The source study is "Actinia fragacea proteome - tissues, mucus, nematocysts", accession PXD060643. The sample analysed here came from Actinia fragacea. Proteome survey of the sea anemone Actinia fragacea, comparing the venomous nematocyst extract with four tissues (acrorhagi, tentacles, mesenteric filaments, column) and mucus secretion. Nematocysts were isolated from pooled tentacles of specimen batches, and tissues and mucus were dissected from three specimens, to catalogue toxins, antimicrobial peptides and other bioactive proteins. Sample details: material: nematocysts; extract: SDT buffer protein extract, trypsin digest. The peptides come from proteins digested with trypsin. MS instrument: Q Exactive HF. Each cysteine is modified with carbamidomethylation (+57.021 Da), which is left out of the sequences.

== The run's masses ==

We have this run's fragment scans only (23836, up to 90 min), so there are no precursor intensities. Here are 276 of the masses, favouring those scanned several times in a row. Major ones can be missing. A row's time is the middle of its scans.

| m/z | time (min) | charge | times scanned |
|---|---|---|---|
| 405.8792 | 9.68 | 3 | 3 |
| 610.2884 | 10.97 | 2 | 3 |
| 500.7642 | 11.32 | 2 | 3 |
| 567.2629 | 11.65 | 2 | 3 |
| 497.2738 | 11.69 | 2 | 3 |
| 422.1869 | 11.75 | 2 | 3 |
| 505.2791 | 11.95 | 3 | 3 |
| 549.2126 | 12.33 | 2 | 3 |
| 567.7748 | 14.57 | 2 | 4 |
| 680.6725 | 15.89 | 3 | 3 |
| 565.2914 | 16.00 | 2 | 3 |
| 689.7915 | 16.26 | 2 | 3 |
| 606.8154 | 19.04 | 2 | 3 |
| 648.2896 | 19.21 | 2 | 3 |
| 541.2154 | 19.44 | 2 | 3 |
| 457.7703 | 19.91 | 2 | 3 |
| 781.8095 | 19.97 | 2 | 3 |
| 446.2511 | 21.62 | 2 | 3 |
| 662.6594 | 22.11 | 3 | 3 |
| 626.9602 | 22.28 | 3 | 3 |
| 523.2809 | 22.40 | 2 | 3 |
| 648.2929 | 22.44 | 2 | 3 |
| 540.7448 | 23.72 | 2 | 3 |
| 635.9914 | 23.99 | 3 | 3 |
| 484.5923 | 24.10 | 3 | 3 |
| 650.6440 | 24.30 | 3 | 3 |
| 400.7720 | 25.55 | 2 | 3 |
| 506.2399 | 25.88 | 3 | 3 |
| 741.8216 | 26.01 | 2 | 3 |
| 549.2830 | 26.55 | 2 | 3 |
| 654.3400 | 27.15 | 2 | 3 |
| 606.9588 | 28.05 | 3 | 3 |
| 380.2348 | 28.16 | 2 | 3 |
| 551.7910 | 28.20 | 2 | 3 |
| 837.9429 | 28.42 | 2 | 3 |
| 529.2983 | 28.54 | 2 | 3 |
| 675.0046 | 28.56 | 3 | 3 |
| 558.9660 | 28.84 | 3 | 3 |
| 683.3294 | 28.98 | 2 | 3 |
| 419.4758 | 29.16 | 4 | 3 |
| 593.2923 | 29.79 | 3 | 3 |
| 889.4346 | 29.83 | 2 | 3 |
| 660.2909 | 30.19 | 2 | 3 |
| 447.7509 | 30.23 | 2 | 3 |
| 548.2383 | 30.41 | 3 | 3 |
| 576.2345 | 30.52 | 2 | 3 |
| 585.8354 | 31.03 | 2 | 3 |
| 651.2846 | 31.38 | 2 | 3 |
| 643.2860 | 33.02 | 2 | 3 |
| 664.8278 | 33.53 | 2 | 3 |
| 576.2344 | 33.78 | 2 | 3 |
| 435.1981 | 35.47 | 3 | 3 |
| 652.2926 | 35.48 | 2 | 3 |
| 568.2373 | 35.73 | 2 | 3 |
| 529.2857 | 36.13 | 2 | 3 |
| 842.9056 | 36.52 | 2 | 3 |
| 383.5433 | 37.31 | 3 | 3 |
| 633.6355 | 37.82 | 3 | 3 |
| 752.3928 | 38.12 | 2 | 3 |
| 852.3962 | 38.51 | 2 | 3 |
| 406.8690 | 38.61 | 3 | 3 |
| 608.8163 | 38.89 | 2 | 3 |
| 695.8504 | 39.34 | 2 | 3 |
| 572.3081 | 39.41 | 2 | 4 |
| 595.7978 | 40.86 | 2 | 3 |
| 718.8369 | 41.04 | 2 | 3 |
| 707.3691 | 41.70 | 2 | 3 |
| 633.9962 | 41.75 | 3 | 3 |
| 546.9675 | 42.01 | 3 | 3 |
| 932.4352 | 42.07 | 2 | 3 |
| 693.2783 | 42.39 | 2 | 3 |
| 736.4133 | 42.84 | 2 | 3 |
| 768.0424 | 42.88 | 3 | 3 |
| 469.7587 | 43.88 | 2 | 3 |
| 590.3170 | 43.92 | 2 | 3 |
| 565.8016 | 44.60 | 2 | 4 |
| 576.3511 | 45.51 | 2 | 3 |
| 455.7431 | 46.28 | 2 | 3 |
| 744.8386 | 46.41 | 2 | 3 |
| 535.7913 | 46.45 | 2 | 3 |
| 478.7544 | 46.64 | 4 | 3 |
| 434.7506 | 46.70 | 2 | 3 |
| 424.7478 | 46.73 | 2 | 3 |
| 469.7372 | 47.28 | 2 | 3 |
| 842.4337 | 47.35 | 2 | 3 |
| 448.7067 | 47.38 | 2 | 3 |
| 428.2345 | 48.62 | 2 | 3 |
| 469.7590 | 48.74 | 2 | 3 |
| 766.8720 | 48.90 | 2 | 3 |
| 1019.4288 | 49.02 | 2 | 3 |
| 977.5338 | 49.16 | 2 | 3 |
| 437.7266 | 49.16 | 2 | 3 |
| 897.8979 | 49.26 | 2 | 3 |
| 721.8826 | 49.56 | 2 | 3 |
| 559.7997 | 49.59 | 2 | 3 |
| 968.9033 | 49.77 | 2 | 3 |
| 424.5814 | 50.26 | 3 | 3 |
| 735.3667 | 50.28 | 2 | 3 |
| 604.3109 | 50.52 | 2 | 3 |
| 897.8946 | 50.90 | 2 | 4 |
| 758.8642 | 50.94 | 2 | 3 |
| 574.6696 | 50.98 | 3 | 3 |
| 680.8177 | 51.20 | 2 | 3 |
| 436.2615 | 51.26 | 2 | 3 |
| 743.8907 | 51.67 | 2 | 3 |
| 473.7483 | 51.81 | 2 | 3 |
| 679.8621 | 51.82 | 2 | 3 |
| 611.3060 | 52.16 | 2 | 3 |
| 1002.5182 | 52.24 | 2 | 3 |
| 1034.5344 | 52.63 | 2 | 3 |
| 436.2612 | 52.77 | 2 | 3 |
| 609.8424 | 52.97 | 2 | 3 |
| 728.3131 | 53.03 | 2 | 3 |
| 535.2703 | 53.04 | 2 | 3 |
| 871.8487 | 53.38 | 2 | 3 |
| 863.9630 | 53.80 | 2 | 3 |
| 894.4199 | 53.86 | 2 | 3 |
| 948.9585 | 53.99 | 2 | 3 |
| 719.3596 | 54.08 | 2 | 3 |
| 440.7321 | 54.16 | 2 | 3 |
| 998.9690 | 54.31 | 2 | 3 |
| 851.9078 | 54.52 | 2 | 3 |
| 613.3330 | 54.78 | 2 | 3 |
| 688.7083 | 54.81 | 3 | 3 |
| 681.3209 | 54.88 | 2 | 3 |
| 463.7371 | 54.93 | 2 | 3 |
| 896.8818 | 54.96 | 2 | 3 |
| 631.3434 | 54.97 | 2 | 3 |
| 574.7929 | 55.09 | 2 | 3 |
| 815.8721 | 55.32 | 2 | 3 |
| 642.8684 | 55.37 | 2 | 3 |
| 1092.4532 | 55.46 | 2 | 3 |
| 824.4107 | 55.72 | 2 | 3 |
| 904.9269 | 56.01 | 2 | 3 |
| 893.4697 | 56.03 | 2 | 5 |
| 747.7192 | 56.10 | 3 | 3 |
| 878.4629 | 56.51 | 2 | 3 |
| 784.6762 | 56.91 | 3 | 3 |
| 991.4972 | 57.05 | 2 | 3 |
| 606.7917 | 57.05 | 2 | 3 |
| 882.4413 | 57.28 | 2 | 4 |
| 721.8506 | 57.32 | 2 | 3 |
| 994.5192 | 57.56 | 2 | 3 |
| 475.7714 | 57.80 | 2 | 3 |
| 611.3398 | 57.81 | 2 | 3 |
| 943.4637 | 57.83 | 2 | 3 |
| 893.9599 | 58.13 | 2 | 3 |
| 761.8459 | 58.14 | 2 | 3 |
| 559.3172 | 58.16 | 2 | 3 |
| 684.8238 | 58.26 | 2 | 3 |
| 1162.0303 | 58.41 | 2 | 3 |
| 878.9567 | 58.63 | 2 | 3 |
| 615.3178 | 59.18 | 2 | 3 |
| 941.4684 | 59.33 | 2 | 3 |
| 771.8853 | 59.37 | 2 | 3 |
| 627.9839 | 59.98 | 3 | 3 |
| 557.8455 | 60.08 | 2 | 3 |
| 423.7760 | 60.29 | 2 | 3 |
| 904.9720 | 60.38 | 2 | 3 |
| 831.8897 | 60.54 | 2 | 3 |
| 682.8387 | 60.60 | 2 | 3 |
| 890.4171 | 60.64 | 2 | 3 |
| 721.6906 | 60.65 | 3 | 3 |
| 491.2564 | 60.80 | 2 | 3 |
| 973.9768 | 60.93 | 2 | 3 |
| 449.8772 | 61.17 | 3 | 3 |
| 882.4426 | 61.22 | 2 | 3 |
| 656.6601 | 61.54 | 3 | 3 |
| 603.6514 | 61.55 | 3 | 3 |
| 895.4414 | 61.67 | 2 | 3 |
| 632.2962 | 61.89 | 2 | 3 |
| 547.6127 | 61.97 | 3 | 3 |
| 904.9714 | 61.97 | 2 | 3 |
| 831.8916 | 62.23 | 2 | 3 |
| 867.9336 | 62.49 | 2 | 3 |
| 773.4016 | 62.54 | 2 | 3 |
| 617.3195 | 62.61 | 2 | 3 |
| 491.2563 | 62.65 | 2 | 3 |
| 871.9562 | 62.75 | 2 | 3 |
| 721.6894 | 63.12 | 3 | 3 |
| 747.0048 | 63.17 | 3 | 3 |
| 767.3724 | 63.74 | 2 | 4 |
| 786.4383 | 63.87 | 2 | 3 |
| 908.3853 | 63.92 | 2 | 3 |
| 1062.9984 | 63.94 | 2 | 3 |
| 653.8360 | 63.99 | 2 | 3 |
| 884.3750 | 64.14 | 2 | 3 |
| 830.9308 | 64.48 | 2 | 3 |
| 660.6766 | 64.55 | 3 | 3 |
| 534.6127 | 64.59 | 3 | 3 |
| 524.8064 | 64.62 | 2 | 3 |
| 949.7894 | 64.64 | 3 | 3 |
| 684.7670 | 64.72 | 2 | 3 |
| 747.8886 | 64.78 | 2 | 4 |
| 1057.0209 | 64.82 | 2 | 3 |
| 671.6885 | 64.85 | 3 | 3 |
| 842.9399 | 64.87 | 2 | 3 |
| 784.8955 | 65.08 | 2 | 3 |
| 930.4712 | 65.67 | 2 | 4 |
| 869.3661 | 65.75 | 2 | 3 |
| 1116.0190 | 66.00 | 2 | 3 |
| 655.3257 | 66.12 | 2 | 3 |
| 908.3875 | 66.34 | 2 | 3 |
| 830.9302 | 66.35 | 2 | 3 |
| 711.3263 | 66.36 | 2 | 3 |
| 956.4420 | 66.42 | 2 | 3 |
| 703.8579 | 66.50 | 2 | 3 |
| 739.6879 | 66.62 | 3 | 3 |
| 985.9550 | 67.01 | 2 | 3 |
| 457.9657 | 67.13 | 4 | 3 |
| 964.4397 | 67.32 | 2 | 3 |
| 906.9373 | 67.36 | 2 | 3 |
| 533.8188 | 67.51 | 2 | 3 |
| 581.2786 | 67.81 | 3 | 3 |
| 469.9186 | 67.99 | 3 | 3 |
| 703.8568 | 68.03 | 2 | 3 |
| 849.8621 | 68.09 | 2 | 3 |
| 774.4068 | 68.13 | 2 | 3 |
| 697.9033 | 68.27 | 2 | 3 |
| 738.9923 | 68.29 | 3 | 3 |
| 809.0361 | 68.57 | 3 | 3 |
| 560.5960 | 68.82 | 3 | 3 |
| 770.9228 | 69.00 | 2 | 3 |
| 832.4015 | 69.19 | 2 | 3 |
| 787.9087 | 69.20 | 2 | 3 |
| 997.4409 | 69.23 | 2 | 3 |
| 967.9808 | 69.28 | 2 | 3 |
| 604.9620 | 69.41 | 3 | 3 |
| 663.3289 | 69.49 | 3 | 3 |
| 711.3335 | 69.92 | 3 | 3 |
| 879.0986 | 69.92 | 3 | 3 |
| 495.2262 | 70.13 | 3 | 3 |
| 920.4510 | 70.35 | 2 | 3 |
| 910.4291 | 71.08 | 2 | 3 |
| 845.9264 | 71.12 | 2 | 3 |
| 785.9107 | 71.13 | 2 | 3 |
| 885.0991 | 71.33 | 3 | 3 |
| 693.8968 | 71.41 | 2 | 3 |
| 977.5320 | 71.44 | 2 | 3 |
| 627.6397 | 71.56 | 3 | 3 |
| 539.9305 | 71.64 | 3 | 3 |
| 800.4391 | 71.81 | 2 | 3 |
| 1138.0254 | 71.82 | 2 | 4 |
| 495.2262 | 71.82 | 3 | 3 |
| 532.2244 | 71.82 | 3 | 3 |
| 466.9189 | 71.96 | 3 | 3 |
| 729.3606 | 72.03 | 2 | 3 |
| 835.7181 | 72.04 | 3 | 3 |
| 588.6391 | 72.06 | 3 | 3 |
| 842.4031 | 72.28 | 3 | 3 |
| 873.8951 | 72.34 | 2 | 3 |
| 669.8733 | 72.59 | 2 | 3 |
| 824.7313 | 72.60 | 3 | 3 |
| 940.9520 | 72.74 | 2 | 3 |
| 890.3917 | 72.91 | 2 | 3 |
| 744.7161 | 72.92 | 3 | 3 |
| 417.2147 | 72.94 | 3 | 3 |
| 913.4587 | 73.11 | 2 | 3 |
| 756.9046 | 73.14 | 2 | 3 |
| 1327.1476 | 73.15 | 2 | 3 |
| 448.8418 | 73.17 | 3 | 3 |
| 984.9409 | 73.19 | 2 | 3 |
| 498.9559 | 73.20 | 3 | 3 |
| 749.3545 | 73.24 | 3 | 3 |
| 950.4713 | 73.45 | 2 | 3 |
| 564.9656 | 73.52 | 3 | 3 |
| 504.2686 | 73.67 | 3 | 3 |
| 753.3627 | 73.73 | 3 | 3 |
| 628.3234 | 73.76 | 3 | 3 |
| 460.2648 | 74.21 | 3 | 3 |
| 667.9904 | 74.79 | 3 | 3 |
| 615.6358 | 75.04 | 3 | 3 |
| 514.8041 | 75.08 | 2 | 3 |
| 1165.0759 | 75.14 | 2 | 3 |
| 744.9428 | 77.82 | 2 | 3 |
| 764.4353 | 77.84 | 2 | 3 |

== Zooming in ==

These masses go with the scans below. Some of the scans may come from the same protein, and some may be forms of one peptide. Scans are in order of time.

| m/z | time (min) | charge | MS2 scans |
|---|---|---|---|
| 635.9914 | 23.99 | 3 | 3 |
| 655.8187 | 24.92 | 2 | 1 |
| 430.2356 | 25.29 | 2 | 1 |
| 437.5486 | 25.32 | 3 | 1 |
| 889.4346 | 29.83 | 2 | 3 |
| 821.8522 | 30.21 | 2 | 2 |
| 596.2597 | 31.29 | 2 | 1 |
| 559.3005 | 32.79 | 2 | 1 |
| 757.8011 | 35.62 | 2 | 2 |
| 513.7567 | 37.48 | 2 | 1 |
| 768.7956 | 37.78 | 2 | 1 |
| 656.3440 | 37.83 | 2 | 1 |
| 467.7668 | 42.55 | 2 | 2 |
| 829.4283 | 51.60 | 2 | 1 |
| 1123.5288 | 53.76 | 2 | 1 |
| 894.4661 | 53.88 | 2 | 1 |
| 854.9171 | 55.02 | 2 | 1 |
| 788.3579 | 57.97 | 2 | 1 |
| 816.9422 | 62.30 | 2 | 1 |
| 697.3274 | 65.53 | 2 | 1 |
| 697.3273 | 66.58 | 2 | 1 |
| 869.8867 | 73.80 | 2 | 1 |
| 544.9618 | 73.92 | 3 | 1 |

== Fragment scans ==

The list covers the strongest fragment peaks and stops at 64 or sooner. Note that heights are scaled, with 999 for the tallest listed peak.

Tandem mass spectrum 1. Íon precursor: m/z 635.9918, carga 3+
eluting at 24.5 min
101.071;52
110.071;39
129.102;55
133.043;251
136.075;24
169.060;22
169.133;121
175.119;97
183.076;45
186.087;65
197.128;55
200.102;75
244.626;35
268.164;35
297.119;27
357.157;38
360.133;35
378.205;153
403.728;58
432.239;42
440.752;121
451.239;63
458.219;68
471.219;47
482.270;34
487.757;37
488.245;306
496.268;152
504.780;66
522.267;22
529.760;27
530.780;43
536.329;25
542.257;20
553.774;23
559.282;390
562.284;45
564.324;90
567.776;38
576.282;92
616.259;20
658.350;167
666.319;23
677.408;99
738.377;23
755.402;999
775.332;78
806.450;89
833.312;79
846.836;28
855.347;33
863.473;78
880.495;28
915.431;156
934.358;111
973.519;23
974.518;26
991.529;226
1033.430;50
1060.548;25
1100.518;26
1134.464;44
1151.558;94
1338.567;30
Annotated peaks: imm. Q 101.071, imm. H 110.071, imm. C(cam) 133.043, internal-PV-CO 169.133, y1 175.119, internal-GQ 186.087, internal-PV 197.128, y4^2 244.626, internal-PVA 268.164, internal-CPV 357.157, y7^2 378.205, b7^2 403.728, b8^2 432.239, b4 451.239, y8^2 458.219, y4-NH3 471.219, b9-NH3^2 487.757, y4 488.245, b9^2 496.268, a5 536.329, y5-NH3 542.257, y5 559.282, b5 564.324, b10^2 576.282, y6 658.350, b6 677.408, y7-NH3 738.377, y7 755.402, b7 806.450, b8 863.473, y8 915.431, b9-H2O 973.519, b9-H2O+i 974.518, b9 991.529, y10 1100.518, b10 1151.558
Best hit: KGQHLLEGQCPVAPSER, probability 99%
From: Trefoil factor 2-like (LOC116305200, A0A6P8IY78, Actinia tenebrosa)

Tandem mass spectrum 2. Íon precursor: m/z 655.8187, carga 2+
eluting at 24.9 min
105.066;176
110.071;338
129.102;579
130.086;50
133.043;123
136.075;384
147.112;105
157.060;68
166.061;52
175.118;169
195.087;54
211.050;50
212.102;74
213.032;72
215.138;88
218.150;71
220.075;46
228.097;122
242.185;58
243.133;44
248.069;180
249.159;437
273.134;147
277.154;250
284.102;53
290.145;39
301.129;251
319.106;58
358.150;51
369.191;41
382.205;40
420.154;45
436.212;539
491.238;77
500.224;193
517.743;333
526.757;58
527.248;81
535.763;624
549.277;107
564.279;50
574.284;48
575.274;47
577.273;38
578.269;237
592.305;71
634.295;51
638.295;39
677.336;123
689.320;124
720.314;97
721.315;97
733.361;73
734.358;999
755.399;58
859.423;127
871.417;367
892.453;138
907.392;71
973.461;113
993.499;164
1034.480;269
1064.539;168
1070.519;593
Annotated peaks: imm. H 110.071, imm. C(cam) 133.043, imm. Y 136.075, y1 175.118, internal-HG 195.087, a2 249.159, internal-YH-CO 273.134, b2 277.154, internal-YH 301.129, internal-YHG 358.150, y8^2 436.212, y4 491.238, y9^2 517.743, a4 549.277, y10^2 574.284, b4 577.273, y5 578.269, b5 634.295, y6 677.336, b6 733.361, y7 734.358, y8 871.417, y9 1034.480
Best hit: YIYHGVSGVCR, probability 99%
From: Trefoil factor 2-like (LOC116305200, A0A6P8IY78, Actinia tenebrosa)

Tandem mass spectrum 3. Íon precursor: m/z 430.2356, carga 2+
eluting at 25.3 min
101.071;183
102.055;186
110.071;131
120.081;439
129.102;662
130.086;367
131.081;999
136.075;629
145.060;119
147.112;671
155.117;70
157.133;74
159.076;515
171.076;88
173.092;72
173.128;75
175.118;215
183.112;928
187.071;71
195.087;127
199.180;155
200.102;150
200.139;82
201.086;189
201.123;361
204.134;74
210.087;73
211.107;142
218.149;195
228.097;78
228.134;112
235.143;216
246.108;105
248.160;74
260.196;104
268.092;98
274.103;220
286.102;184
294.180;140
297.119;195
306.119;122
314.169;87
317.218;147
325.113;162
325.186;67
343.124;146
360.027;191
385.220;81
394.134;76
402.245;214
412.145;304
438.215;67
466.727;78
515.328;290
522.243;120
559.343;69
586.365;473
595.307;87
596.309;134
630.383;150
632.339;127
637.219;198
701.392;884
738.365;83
Annotated peaks: a2 131.081, b2 159.076, y1 175.118, a3 246.108, b3 274.103, y3-NH3 385.220, y3 402.245, y4 515.328, y5 586.365, y6 701.392
Best hit: SADALNIR, probability 98%
From: NACHT domain- and WD repeat-containing protein 1-like isoform X1 (LOC116288205, A0A6P8H377, Actinia tenebrosa)

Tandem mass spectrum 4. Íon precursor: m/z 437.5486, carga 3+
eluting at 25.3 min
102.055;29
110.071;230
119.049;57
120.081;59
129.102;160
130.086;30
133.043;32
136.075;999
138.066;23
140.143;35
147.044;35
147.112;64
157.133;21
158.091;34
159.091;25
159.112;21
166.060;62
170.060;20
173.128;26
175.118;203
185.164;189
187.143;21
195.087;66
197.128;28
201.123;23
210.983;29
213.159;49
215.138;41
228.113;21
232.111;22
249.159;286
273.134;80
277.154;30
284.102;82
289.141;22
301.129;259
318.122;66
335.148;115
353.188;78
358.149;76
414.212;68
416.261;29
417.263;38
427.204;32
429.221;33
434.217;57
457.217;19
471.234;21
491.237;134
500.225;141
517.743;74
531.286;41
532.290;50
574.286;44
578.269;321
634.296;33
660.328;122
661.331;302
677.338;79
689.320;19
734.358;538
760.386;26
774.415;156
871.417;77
The same neutral mass as scan 2, in a different charge state and at about the same time. The peaks in common include that scan's y1, y4, y5, y6, y7, y8, y9^2 and y10^2.
Annotated peaks: imm. H 110.071, imm. C(cam) 133.043, imm. Y 136.075, y1-NH3 158.091, y1 175.118, internal-HG 195.087, a2 249.159, internal-YH-CO 273.134, b2 277.154, b4^2 289.141, internal-YH 301.129, y2-NH3 318.122, y2 335.148, internal-YHG 358.149, internal-IYH 414.212, y8-H2O^2 427.204, y3 434.217, internal-YHGV 457.217, internal-IYHG 471.234, y4 491.237, y9^2 517.743, y10^2 574.286, y5 578.269, b5 634.296, y6 677.338, y7 734.358, y8 871.417
Best hit: YIYHGVSGVCR, probability 99%
From: Trefoil factor 2-like (LOC116305200, A0A6P8IY78, Actinia tenebrosa)

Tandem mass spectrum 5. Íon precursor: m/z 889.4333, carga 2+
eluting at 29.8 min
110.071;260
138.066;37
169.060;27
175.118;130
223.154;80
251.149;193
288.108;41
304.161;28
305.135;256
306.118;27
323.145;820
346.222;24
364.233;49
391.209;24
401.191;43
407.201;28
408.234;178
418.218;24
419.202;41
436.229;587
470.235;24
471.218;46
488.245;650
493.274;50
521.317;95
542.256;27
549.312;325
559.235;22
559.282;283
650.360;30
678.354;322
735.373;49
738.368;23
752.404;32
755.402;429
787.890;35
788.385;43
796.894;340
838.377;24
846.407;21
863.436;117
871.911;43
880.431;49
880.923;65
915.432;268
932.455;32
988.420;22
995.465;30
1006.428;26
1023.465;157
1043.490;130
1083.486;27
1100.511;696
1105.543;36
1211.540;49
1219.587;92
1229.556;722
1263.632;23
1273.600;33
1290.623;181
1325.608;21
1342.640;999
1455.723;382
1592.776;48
Against scan 1, the neutral mass is about 128.10 Da lighter. Shared peaks include scan 1's y1, y4, y5, y7, y8 and y10. Moved by the same mass: that scan's b4 to 323.145 (b3 here), b5 to 436.229 (b4 here), b6 to 549.312 (b5 here), b7 to 678.354 (b6 here), b8 to 735.373 (b7 here).
Annotated peaks: imm. H 110.071, b2-NH3 169.060, y1 175.118, internal-HL-CO 223.154, internal-HL 251.149, y2 304.161, b3-H2O 305.135, b3-NH3 306.118, b3 323.145, internal-HLL 364.233, a4 408.234, b4-H2O 418.218, b4-NH3 419.202, b4 436.229, y4-H2O 470.235, y4-NH3 471.218, y4 488.245, internal-HLLE 493.274, a5 521.317, y5-NH3 542.256, b5 549.312, y5 559.282, a6 650.360, b6 678.354, b7 735.373, y7 755.402, y14-H2O^2 787.890, y14-NH3^2 788.385, y14^2 796.894, b8-NH3 846.407, b8 863.436, parent-H2O^2 880.431, parent-NH3^2 880.923, y8 915.432, a9 995.465, b9 1023.465, y9 1043.490, y10-NH3 1083.486, y10 1100.511, y11-H2O 1211.540, b11 1219.587, y11 1229.556, b12-NH3 1273.600, b12 1290.623, y12-NH3 1325.608, y12 1342.640, y13 1455.723, y14 1592.776
Best hit: GQHLLEGQCPVAPSER, probability 99%
From: Trefoil factor 2-like (LOC116305200, A0A6P8IY78, Actinia tenebrosa)

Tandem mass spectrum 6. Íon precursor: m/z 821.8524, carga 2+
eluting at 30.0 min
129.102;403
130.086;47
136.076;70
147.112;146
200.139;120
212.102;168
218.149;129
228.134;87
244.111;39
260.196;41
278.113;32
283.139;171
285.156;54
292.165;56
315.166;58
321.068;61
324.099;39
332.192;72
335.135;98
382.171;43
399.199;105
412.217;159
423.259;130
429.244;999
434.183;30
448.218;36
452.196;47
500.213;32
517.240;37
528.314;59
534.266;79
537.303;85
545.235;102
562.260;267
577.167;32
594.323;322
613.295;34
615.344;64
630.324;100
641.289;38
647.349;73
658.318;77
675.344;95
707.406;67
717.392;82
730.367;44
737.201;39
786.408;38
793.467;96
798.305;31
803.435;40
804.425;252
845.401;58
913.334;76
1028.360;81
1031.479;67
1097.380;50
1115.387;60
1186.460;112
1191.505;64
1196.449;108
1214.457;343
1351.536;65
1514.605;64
Annotated peaks: y1-H2O 129.102, y1-NH3 130.086, imm. Y 136.076, y1 147.112, y2-H2O 200.139, internal-PN 212.102, y2 218.149, internal-PNA 283.139, b2 292.165, y3-NH3 315.166, internal-CC 321.068, internal-YC 324.099, y3 332.192, y4-NH3 412.217, y4 429.244, b3-H2O 434.183, b3 452.196, y5 528.314, internal-CWDD 577.167, y6 615.344, y7 730.367, b5 798.305, y8 845.401, b6 913.334, b7 1028.360, y9 1031.479, b8-H2O 1097.380, b8 1115.387, a9 1186.460, y10 1191.505, b9-H2O 1196.449, b9 1214.457, y11 1351.536, y12 1514.605
Best hit: KYCCWDDSVPNAK, probability 99%
From: Trefoil factor 2-like (LOC116305200, A0A6P8IY78, Actinia tenebrosa)

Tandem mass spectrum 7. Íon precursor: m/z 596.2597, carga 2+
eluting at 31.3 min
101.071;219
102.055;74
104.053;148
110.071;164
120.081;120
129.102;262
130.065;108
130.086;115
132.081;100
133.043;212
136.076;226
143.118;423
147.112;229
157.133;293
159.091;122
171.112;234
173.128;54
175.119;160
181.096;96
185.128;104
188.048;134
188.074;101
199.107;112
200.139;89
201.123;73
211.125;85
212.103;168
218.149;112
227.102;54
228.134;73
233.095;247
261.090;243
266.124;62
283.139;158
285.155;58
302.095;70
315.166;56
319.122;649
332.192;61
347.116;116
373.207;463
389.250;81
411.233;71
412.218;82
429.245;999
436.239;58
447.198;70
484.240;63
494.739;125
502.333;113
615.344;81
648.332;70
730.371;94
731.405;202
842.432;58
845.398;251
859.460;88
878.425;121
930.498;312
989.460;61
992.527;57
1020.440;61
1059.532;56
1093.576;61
Relative to scan 6, this peptide measures about 451.19 Da lighter. The peaks in common include scan 6's y1, y2, y3, y4, y6, y7 and y8. Moved by the same mass: that scan's b5 to 347.116 (b2 here).
Annotated peaks: y1-H2O 129.102, y1-NH3 130.086, a1 133.043, y1 147.112, imm. W 159.091, y2-H2O 200.139, y2-NH3 201.123, y2 218.149, internal-PNA 283.139, y3-NH3 315.166, a2 319.122, y3 332.192, b2 347.116, y4-H2O 411.233, y4-NH3 412.218, y4 429.245, y6 615.344, y7 730.371, y8 845.398
Best hit: CWDDSVPNAK, probability 99%
From: Trefoil factor 2-like (LOC116305200, A0A6P8IY78, Actinia tenebrosa)

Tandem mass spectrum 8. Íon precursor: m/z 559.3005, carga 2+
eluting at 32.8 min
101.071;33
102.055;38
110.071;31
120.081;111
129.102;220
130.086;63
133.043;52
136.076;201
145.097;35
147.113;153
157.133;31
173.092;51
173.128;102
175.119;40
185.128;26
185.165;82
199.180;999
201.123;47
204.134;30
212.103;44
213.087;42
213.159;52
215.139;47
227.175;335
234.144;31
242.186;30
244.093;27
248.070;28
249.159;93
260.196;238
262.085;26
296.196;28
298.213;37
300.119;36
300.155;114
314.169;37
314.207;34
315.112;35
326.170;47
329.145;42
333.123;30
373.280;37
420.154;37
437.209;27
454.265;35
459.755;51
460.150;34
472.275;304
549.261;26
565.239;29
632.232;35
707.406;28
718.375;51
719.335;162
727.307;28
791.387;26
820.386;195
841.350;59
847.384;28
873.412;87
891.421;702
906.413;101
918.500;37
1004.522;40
Annotated peaks: y1-H2O 129.102, y1-NH3 130.086, imm. C(cam) 133.043, internal-AT-CO 145.097, y1 147.113, internal-IA-CO 157.133, internal-AT 173.092, internal-IA 185.128, a2 199.180, internal-PD 213.087, b2 227.175, y2-H2O 242.186, internal-CS 248.070, y2 260.196, internal-TC 262.085, b3 298.213, internal-SPD 300.119, internal-ATC-H2O 315.112, internal-PDL 326.170, internal-ATC 333.123, internal-ATCS 420.154, y8-H2O^2 437.209, y4-H2O 454.265, internal-CSPD 460.150, y4 472.275, y6 719.335, y7 820.386, y8-H2O 873.412, y8 891.421
Best hit: LIATCSPDLK, probability 99%
From: NACHT domain- and WD repeat-containing protein 1-like isoform X1 (LOC116288205, A0A6P8H377, Actinia tenebrosa)

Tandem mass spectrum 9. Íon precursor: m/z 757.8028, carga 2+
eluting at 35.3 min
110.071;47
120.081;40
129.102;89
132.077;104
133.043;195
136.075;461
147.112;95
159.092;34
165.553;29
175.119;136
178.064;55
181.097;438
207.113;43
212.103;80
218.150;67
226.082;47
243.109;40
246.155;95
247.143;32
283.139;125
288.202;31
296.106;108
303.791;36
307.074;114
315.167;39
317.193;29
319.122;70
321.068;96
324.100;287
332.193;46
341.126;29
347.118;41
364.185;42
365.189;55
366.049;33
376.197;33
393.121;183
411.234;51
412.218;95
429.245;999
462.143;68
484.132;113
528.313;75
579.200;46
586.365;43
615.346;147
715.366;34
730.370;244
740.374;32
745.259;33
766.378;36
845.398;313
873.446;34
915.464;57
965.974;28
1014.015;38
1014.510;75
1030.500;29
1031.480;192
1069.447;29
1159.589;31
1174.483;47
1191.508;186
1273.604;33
Against scan 6, the neutral mass is about 128.10 Da lighter. The peaks in common include that scan's y3, y4, y5, y6, y7, y8, y9 and y10. Shifted by that mass: scan 6's b3 to 324.100 (b2 here).
Annotated peaks: y1-H2O 129.102, imm. C(cam) 133.043, imm. Y 136.075, y1 147.112, imm. W 159.092, internal-PN 212.103, y2 218.150, internal-PNA 283.139, a2 296.106, y3-NH3 315.167, internal-CW-CO 319.122, internal-CC 321.068, b2 324.100, y3 332.193, internal-CW 347.118, y4-H2O 411.234, y4-NH3 412.218, y4 429.245, internal-CWD 462.143, b3 484.132, y5 528.313, y6 615.346, y7 730.370, y8 845.398, y9 1031.480, y10-NH3 1174.483, y10 1191.508
Best hit: YCCWDDSVPNAK, probability 99%
From: Trefoil factor 2-like (LOC116305200, A0A6P8IY78, Actinia tenebrosa)

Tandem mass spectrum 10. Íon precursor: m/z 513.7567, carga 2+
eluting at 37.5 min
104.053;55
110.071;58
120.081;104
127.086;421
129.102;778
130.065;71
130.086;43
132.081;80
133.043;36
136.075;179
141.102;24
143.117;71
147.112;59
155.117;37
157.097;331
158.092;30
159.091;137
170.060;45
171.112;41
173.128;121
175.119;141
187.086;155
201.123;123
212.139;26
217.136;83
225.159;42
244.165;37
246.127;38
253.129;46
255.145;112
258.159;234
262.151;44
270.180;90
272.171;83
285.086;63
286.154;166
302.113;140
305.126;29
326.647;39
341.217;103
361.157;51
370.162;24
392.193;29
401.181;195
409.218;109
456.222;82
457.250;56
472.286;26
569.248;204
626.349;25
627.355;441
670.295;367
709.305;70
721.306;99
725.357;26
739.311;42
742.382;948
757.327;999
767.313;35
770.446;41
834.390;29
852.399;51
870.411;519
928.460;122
Annotated peaks: imm. F 120.081, a2 129.102, imm. C(cam) 133.043, b2 157.097, y1-NH3 158.092, internal-LS-CO 173.128, y1 175.119, internal-LS 201.123, y2 262.151, b3 270.180, y5-H2O^2 326.647, y6-H2O^2 370.162, y3-NH3 392.193, y3 409.218, y4 569.248, y5 670.295, y6-H2O 739.311, y6 757.327, y7 870.411
Best hit: GVLSTCFSR, probability 99%
From: NACHT domain- and WD repeat-containing protein 1-like isoform X1 (LOC116288205, A0A6P8H377, Actinia tenebrosa)
Probably mixed in: VWDIGGQPR (2+), giving y2 272.171, b2 286.154, b3 401.181, y4 457.250, y6 627.355, y7 742.382, y8 928.460

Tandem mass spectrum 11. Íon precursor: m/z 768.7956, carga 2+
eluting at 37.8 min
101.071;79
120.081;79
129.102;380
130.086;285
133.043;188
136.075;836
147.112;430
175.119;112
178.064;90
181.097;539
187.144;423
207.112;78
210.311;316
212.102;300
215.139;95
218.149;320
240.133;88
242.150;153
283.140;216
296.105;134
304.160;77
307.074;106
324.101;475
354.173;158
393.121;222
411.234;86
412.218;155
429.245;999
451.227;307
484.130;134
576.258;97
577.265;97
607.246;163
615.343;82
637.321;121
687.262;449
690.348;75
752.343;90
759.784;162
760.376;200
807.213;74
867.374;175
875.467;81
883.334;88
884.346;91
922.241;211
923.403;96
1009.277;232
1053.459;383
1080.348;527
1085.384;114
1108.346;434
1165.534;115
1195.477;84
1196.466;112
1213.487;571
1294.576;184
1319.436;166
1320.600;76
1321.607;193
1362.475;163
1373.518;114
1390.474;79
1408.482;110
Compared with scan 9, this peptide measures about 21.99 Da heavier. The peaks in common include scan 9's b2, b3, y1, y2, y4 and y6. Shifted by that mass: that scan's y8 to 867.374, y9 to 1053.459, y10 to 1213.487.
Annotated peaks: y1-H2O 129.102, y1-NH3 130.086, imm. C(cam) 133.043, imm. Y 136.075, y1 147.112, internal-PN 212.102, y2 218.149, internal-PNA 283.140, a2 296.105, b2 324.101, y4-H2O 411.234, y4-NH3 412.218, y4 429.245, b3 484.130, y10^2 607.246, y6 615.343, y11^2 687.262, parent-H2O^2 759.784, y8 867.374, b6 922.241, b7 1009.277, y9 1053.459, a8 1080.348, b8 1108.346, y10-H2O 1195.477, y10-NH3 1196.466, y10 1213.487, b10 1319.436, a11 1362.475, y11 1373.518, b11 1390.474
Best hit: YCCWDDSVPNAK with a sodium ion in place of a proton (+21.982 Da) (unlocalised), probability 90%
From: Trefoil factor 2-like (LOC116305200, A0A6P8IY78, Actinia tenebrosa)

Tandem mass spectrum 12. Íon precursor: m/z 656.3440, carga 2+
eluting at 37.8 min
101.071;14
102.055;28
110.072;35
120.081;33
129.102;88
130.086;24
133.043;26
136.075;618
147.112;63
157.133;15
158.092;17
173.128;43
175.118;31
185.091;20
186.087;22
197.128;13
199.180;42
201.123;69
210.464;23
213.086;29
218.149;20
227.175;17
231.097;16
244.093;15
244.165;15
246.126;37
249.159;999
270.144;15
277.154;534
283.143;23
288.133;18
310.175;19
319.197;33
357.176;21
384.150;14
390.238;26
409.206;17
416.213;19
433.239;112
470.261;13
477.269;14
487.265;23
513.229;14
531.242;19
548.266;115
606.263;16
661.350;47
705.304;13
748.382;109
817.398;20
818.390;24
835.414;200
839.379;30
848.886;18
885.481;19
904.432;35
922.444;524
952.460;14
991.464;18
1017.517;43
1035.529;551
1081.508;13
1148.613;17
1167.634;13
Annotated peaks: y1-H2O 129.102, y1-NH3 130.086, imm. Y 136.075, y1 147.112, internal-II-CO 199.180, y2-NH3 201.123, y2 218.149, internal-II 227.175, a2 249.159, b2 277.154, y3 319.197, b3 390.238, y8-H2O^2 409.206, y4-NH3 416.213, y4 433.239, b4 477.269, y5-NH3 531.242, y5 548.266, y6 661.350, y7 748.382, y8-H2O 817.398, y8-NH3 818.390, y8 835.414, y9-H2O 904.432, y9 922.444, y10-H2O 1017.517, y10 1035.529, y11 1148.613
Best hit: YIISSSIDNTAK, probability 50% or YLISSSIDNTAK, probability 50%
Mass alone cannot separate the I and L versions.
From: NACHT domain- and WD repeat-containing protein 1-like isoform X1 (LOC116288205, A0A6P8H377, Actinia tenebrosa)

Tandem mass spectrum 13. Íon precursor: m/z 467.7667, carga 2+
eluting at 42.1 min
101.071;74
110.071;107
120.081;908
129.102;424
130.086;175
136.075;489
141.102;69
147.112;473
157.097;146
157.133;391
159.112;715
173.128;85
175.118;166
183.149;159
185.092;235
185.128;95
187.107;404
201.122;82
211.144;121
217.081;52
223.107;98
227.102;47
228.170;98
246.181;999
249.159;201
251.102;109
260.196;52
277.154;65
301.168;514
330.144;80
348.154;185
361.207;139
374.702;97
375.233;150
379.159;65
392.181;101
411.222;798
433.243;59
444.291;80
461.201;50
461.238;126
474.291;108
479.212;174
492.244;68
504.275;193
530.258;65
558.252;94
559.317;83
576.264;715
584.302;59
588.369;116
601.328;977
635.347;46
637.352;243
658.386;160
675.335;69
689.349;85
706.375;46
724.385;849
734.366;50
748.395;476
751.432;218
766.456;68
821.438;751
Annotated peaks: y1-H2O 129.102, y1-NH3 130.086, imm. Y 136.075, y1 147.112, a2 183.149, b2 211.144, y2-H2O 228.170, y2 246.181, internal-PSY-H2O 330.144, internal-PSY 348.154, y3 361.207, internal-YLD 392.181, y7^2 411.222, a4 433.243, b4 461.238, y4 474.291, internal-SYLD 479.212, internal-PSYLD 576.264, y5 637.352, internal-PSYLDV 675.335, b6 689.349, y6-H2O 706.375, y6 724.385, y7 821.438
Best hit: IPSYLDVK, probability 99%
From: NACHT domain- and WD repeat-containing protein 1-like isoform X1 (LOC116288205, A0A6P8H377, Actinia tenebrosa)
Probably mixed in: SVFPESLR (2+), giving y1 175.118, b2 187.107, y3 375.233, y4 504.275, y5 601.328, y6 748.395

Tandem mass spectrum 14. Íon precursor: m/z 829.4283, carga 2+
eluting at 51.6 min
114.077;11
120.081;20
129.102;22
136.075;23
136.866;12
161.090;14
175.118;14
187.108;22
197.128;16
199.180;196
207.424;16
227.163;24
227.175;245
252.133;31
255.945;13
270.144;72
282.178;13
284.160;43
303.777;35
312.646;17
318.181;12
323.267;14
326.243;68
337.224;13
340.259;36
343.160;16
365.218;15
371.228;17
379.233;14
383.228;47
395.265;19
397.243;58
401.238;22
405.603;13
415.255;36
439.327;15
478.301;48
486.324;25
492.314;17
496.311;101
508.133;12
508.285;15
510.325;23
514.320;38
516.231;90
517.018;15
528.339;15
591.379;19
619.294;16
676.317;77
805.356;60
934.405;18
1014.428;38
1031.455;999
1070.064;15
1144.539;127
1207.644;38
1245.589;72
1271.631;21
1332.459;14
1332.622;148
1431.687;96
Annotated peaks: y1 175.118, internal-VS 187.108, a2 199.180, b2 227.175, b3 326.243, b4-H2O 395.265, internal-IVST 401.238, a5 486.324, b5-H2O 496.311, b5 514.320, y9^2 516.231, y5 619.294, y6 676.317, y7 805.356, y8 934.405, y9-NH3 1014.428, y9 1031.455, y10 1144.539, y11 1245.589, y12 1332.622, y13 1431.687
Best hit: LIVSTLPEEGGCLNR, probability 90%
From: NACHT domain- and WD repeat-containing protein 1-like isoform X1 (LOC116288205, A0A6P8H377, Actinia tenebrosa)

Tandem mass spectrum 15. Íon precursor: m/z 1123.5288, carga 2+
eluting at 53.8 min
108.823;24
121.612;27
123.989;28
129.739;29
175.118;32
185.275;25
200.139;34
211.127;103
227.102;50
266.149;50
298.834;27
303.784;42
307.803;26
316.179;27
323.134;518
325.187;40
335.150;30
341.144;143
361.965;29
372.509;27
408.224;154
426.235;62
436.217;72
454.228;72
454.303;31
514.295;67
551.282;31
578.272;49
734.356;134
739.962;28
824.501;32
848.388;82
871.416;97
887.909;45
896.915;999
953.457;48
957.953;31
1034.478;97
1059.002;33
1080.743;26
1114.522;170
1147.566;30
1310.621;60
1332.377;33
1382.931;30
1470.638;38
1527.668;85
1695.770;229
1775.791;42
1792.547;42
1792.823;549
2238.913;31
Relative to scan 4, the neutral mass is about 935.42 Da heavier. Shared peaks include scan 4's y1, y2, y5, y7 and y8.
Annotated peaks: y1 175.118, b2 227.102, internal-PPA 266.149, b3-H2O 323.134, internal-PNL 325.187, y2 335.150, b3 341.144, a4 426.235, b4-H2O 436.217, b4 454.228, b5 551.282, y5 578.272, y7 734.356, y15^2 848.388, y8 871.416, y16-H2O^2 887.909, y16^2 896.915, y17^2 953.457, y9 1034.478, y19^2 1059.002, parent-H2O^2 1114.522, y10 1147.566, y11 1310.621, y13 1527.668, y15 1695.770, y16-NH3 1775.791, y16 1792.823
Best hit: EPNLPPAGCYIYHGVSGVCR, probability 99%
From: Trefoil factor 2-like (LOC116305200, A0A6P8IY78, Actinia tenebrosa)

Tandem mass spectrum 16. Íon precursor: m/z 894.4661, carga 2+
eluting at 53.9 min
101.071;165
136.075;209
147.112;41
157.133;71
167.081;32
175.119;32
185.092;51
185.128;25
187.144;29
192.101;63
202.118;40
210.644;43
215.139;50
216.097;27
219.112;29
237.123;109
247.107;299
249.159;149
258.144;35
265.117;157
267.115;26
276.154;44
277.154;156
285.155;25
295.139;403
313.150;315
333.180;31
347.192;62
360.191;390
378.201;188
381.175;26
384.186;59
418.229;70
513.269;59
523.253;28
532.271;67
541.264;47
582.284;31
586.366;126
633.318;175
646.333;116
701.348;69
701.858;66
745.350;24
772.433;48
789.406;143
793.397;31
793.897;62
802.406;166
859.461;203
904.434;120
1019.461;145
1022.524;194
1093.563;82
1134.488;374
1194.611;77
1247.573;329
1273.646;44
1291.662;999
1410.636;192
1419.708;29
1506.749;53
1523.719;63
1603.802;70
Annotated peaks: imm. Q 101.071, imm. Y 136.075, a2 157.133, y1 175.119, b2 185.128, internal-PSQ-H2O 295.139, internal-PSQ 313.150, internal-PSQPTA 582.284, y5 586.366, y12^2 646.333, y7 772.433, y15-H2O^2 793.397, y15-NH3^2 793.897, y15^2 802.406, y8 859.461, y9 1022.524, y10 1093.563, y11 1194.611, y12-H2O 1273.646, y12 1291.662, y13 1419.708, y14 1506.749, y15 1603.802
Best hit: AIPSQPTAYSADALNIR, probability 99%
From: NACHT domain- and WD repeat-containing protein 1-like isoform X1 (LOC116288205, A0A6P8H377, Actinia tenebrosa)
Probably mixed in: YTLYLDDDGVTNAAEK (2+), giving y1 147.112, b2 265.117, y2 276.154, y3 347.192, b3 378.201, y4 418.229, y5 532.271, b4 541.264, y6 633.318, y8 789.406, y9 904.434, y10 1019.461, y11 1134.488, y12 1247.573, y13 1410.636, y14 1523.719

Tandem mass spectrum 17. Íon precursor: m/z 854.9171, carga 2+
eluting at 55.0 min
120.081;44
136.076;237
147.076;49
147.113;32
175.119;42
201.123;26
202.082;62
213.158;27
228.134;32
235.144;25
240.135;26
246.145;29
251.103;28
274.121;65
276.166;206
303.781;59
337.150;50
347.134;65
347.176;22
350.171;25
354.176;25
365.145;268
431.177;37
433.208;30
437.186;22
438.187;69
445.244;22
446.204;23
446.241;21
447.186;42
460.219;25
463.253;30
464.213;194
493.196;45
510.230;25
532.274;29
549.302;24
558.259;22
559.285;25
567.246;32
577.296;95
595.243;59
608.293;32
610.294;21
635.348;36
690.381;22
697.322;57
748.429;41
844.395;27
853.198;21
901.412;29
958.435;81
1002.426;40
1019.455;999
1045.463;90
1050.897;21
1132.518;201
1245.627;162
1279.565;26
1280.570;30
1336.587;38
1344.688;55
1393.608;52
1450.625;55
Annotated peaks: imm. Y 136.076, y1 175.119, b2 202.082, internal-VL 213.158, internal-SY 251.103, internal-CL 274.121, y2 276.166, a3 337.150, b3-H2O 347.134, internal-SYV 350.171, b3 365.145, b4-H2O 446.204, b4-NH3 447.186, internal-SYVL 463.253, b4 464.213, y9^2 510.230, a5 549.302, y10-NH3^2 558.259, b5-H2O 559.285, b5 577.296, b6 690.381, y9-NH3 1002.426, y9 1019.455, y11 1245.627, y12 1344.688
Best hit: NSYVLIPNSGCLDTR, probability 99%
From: Uncharacterized protein LOC116294019 (LOC116294019, A0A6P8HLZ1, Actinia tenebrosa)

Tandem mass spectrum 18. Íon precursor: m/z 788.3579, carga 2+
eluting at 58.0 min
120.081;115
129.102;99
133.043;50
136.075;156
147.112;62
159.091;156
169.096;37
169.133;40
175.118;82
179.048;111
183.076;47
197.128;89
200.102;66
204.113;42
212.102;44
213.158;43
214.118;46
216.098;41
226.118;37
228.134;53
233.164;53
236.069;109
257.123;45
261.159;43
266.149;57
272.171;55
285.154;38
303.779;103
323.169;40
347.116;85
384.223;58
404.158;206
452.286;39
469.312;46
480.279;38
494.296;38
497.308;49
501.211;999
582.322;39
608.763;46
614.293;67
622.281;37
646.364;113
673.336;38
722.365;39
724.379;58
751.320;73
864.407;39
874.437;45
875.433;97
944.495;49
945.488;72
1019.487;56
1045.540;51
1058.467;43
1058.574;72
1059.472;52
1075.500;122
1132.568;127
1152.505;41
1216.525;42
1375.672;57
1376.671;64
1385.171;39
Annotated peaks: imm. F 120.081, imm. C(cam) 133.043, imm. W 159.091, internal-PA 169.096, y1 179.048, internal-PN 212.102, internal-PAG 226.118, internal-NL 228.134, y2 236.069, internal-PPA 266.149, internal-PPAG 323.169, b2 347.116, y4 404.158, y5 501.211, y6 614.293, b4 622.281, b5 751.320, b8-NH3 1058.467, b8-NH3+i 1059.472, b8 1075.500
Best hit: WCFKEPNLPPAGC, probability 99%
From: Trefoil factor 2-like (LOC116305200, A0A6P8IY78, Actinia tenebrosa)

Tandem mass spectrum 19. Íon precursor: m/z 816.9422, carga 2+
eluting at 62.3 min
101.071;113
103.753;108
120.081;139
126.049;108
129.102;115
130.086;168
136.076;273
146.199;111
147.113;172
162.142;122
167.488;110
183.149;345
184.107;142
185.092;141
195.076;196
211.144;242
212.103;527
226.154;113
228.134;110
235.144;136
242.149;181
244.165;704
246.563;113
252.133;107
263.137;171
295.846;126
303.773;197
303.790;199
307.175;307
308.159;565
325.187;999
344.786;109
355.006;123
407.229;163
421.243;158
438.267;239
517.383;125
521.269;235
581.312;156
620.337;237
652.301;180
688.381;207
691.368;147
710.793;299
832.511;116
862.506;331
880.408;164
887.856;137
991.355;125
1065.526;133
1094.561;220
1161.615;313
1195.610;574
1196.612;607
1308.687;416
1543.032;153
Annotated peaks: imm. Q 101.071, imm. F 120.081, y1-H2O 129.102, y1-NH3 130.086, imm. Y 136.076, y1 147.113, internal-PI-CO 183.149, a2 184.107, b2-NH3 195.076, internal-PI 211.144, b2 212.103, y2-H2O 226.154, y2 244.165, b3-H2O 307.175, b3-NH3 308.159, b3 325.187, y3 407.229, b4-NH3 421.243, b4 438.267, y4 521.269, y5 620.337, y6 691.368, y9 1094.561, y10 1195.610, y10+i 1196.612, y11 1308.687
Best hit: NPILTFQQAVNYPK, probability 99%
From: NACHT domain- and WD repeat-containing protein 1-like isoform X1 (LOC116288205, A0A6P8H377, Actinia tenebrosa)

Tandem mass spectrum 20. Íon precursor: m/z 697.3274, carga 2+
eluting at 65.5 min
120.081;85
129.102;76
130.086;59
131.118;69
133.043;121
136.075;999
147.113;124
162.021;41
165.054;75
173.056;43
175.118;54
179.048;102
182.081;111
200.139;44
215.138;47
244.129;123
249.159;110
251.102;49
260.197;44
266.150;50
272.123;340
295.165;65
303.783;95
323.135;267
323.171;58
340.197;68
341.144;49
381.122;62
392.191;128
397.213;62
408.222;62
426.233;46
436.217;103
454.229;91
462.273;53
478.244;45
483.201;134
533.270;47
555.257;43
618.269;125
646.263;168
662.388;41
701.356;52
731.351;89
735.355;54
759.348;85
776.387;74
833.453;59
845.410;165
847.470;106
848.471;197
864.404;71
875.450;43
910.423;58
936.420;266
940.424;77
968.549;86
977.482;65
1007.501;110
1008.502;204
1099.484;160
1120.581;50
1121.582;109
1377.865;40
Relative to scan 15, the neutral mass is about 852.40 Da lighter. The peaks in common include scan 15's b3 and b4. Shifted by that mass: that scan's y9 to 182.081 (y1 here), y10 to 295.165 (y2 here), y16 to 940.424 (y8 here).
Annotated peaks: imm. C(cam) 133.043, imm. Y 136.075, y1 182.081, internal-PPA 266.150, y2 295.165, b3-H2O 323.135, internal-PPAG 323.171, b3 341.144, internal-GCY 381.122, a4 426.233, b4-H2O 436.217, b4 454.229, internal-PPAGC 483.201, b5-H2O 533.270, internal-PPAGCY 646.263, b7-H2O 701.356, b8 776.387, b9 936.420, y8 940.424, b10 1099.484
Best hit: EPNLPPAGCYIY, probability 99%
From: Trefoil factor 2-like (LOC116305200, A0A6P8IY78, Actinia tenebrosa)

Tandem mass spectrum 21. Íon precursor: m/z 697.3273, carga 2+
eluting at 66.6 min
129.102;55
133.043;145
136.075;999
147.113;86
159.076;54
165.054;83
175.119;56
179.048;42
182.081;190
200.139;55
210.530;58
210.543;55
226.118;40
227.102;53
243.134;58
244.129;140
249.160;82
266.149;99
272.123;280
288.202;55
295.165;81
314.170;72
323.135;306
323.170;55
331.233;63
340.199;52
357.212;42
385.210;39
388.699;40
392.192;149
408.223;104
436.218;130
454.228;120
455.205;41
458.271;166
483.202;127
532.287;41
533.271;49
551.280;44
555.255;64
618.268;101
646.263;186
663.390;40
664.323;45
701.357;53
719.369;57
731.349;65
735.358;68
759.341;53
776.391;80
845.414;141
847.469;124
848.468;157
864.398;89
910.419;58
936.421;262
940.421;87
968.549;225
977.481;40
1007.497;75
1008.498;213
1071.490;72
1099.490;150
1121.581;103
The same precursor as scan 20. Shared peaks include that scan's b4, b8, b9, b10, y1, y2 and y8.
Annotated peaks: imm. C(cam) 133.043, imm. Y 136.075, y1 182.081, internal-PAG 226.118, b2 227.102, internal-PPA 266.149, y2 295.165, b3-H2O 323.135, internal-PPAG 323.170, b4-H2O 436.218, b4 454.228, internal-PPAGC 483.202, b5-H2O 533.271, b5 551.280, internal-PPAGCY 646.263, b7-H2O 701.357, b7 719.369, b8 776.391, b9 936.421, y8 940.421, a10 1071.490, b10 1099.490
Best hit: EPNLPPAGCYIY, probability 99%
From: Trefoil factor 2-like (LOC116305200, A0A6P8IY78, Actinia tenebrosa)

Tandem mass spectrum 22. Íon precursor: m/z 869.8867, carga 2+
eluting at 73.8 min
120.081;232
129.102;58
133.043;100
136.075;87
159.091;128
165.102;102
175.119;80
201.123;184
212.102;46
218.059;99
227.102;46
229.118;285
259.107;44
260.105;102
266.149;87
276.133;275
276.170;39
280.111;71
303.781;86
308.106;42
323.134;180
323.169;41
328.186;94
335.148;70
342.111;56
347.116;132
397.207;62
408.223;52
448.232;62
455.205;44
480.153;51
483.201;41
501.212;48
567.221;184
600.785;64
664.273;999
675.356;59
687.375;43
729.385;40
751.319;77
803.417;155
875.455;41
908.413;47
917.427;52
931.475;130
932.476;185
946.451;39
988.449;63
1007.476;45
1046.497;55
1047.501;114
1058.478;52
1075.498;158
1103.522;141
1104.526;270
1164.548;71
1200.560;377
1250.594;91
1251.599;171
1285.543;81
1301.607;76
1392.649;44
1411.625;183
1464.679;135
Compared with scan 18, the neutral mass is about 163.06 Da heavier. Shared peaks include that scan's b2, b5 and b8. Shifted by that mass: scan 18's y1 to 342.111 (y2 here), y4 to 567.221 (y5 here), y5 to 664.273 (y6 here).
Annotated peaks: imm. F 120.081, imm. C(cam) 133.043, imm. Y 136.075, imm. W 159.091, internal-PPA 266.149, internal-PPAG 323.169, y2 342.111, b2 347.116, internal-PPAGC 483.201, y5 567.221, y6 664.273, b5 751.319, y9 988.449, a8 1047.501, b8-NH3 1058.478, b8 1075.498, b10-H2O 1251.599, y12 1392.649
Best hit: WCFKEPNLPPAGCY, probability 70% or something else, probability 30%
From: Trefoil factor 2-like (LOC116305200, A0A6P8IY78, Actinia tenebrosa), if the peptide is right

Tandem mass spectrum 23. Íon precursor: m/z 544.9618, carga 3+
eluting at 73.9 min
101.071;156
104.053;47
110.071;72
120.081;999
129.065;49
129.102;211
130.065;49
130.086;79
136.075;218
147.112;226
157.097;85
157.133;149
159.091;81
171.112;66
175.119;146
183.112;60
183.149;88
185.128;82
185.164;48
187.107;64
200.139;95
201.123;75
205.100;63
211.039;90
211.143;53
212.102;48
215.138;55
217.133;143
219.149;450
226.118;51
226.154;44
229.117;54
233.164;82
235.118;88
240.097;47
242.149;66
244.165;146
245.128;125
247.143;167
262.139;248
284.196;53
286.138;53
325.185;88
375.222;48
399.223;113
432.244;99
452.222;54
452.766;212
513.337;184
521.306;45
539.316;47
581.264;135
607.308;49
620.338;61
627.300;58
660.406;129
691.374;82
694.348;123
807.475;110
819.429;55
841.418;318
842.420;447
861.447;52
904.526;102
The same neutral mass as scan 19, at another charge, but 12 min later. Recurring here: that scan's b2, b3, y1, y2, y5 and y6.
Annotated peaks: imm. Q 101.071, imm. F 120.081, y1-H2O 129.102, y1-NH3 130.086, imm. Y 136.075, y1 147.112, b2 212.102, y2-H2O 226.154, y2 244.165, b3 325.185, b5-H2O 521.306, b5 539.316, y5 620.338, y6 691.374, y7 819.429
Best hit: NPILTFQQAVNYPK, probability 99%
From: NACHT domain- and WD repeat-containing protein 1-like isoform X1 (LOC116288205, A0A6P8H377, Actinia tenebrosa)

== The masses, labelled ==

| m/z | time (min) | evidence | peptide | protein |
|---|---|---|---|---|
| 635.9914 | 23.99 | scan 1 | KGQHLLEGQCPVAPSER | Trefoil factor 2-like (A0A6P8IY78) |
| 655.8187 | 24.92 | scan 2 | YIYHGVSGVCR | Trefoil factor 2-like (A0A6P8IY78) |
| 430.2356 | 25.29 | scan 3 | SADALNIR | NACHT domain- and WD repeat-containing protein 1-like isoform X1 (A0A6P8H377) |
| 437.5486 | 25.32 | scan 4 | YIYHGVSGVCR | Trefoil factor 2-like (A0A6P8IY78) |
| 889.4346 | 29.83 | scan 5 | GQHLLEGQCPVAPSER | Trefoil factor 2-like (A0A6P8IY78) |
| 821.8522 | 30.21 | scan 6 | KYCCWDDSVPNAK | Trefoil factor 2-like (A0A6P8IY78) |
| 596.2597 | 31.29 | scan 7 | CWDDSVPNAK | Trefoil factor 2-like (A0A6P8IY78) |
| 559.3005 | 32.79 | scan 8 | LIATCSPDLK | NACHT domain- and WD repeat-containing protein 1-like isoform X1 (A0A6P8H377) |
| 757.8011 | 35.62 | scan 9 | YCCWDDSVPNAK | Trefoil factor 2-like (A0A6P8IY78) |
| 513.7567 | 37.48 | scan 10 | GVLSTCFSR | NACHT domain- and WD repeat-containing protein 1-like isoform X1 (A0A6P8H377) |
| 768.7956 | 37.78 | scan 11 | YCCWDDSVPNAK plus a sodium ion in place of a proton (+21.982 Da), site not determined | Trefoil factor 2-like (A0A6P8IY78) |
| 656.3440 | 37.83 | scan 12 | YIISSSIDNTAK (I or L uncertain) | NACHT domain- and WD repeat-containing protein 1-like isoform X1 (A0A6P8H377) |
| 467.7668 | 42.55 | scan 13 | IPSYLDVK | NACHT domain- and WD repeat-containing protein 1-like isoform X1 (A0A6P8H377) |
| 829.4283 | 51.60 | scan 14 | LIVSTLPEEGGCLNR | NACHT domain- and WD repeat-containing protein 1-like isoform X1 (A0A6P8H377) |
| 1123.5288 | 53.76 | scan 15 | EPNLPPAGCYIYHGVSGVCR | Trefoil factor 2-like (A0A6P8IY78) |
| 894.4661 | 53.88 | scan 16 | AIPSQPTAYSADALNIR | NACHT domain- and WD repeat-containing protein 1-like isoform X1 (A0A6P8H377) |
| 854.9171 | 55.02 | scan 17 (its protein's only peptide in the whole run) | NSYVLIPNSGCLDTR | Uncharacterized protein LOC116294019 (A0A6P8HLZ1) (rests on one peptide) |
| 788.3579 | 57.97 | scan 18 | WCFKEPNLPPAGC | Trefoil factor 2-like (A0A6P8IY78) |
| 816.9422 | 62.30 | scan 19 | NPILTFQQAVNYPK | NACHT domain- and WD repeat-containing protein 1-like isoform X1 (A0A6P8H377) |
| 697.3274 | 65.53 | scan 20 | EPNLPPAGCYIY | Trefoil factor 2-like (A0A6P8IY78) |
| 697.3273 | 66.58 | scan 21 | EPNLPPAGCYIY | Trefoil factor 2-like (A0A6P8IY78) |
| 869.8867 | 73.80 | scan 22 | WCFKEPNLPPAGCY (uncertain) | Trefoil factor 2-like (A0A6P8IY78), if the peptide is right |
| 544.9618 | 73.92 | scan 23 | NPILTFQQAVNYPK | NACHT domain- and WD repeat-containing protein 1-like isoform X1 (A0A6P8H377) |

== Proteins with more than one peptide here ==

- Scans 1, 2, 4, 5, 6, 7, 9, 11, 15, 18, 20 and 21: 9 peptides of Trefoil factor 2-like (LOC116305200, A0A6P8IY78, Actinia tenebrosa). These scans cover residues 74-90 and 106-142 of its 171 residues. Scan 22 may belong here too.
- Scans 3, 8, 10, 12, 13, 14, 16, 19 and 23: 8 peptides of NACHT domain- and WD repeat-containing protein 1-like isoform X1 (LOC116288205, A0A6P8H377, Actinia tenebrosa). These scans cover residues 309-316, 531-545, 764-780, 861-874, 927-935, 1394-1405 and 1435-1444 of its 1545 residues.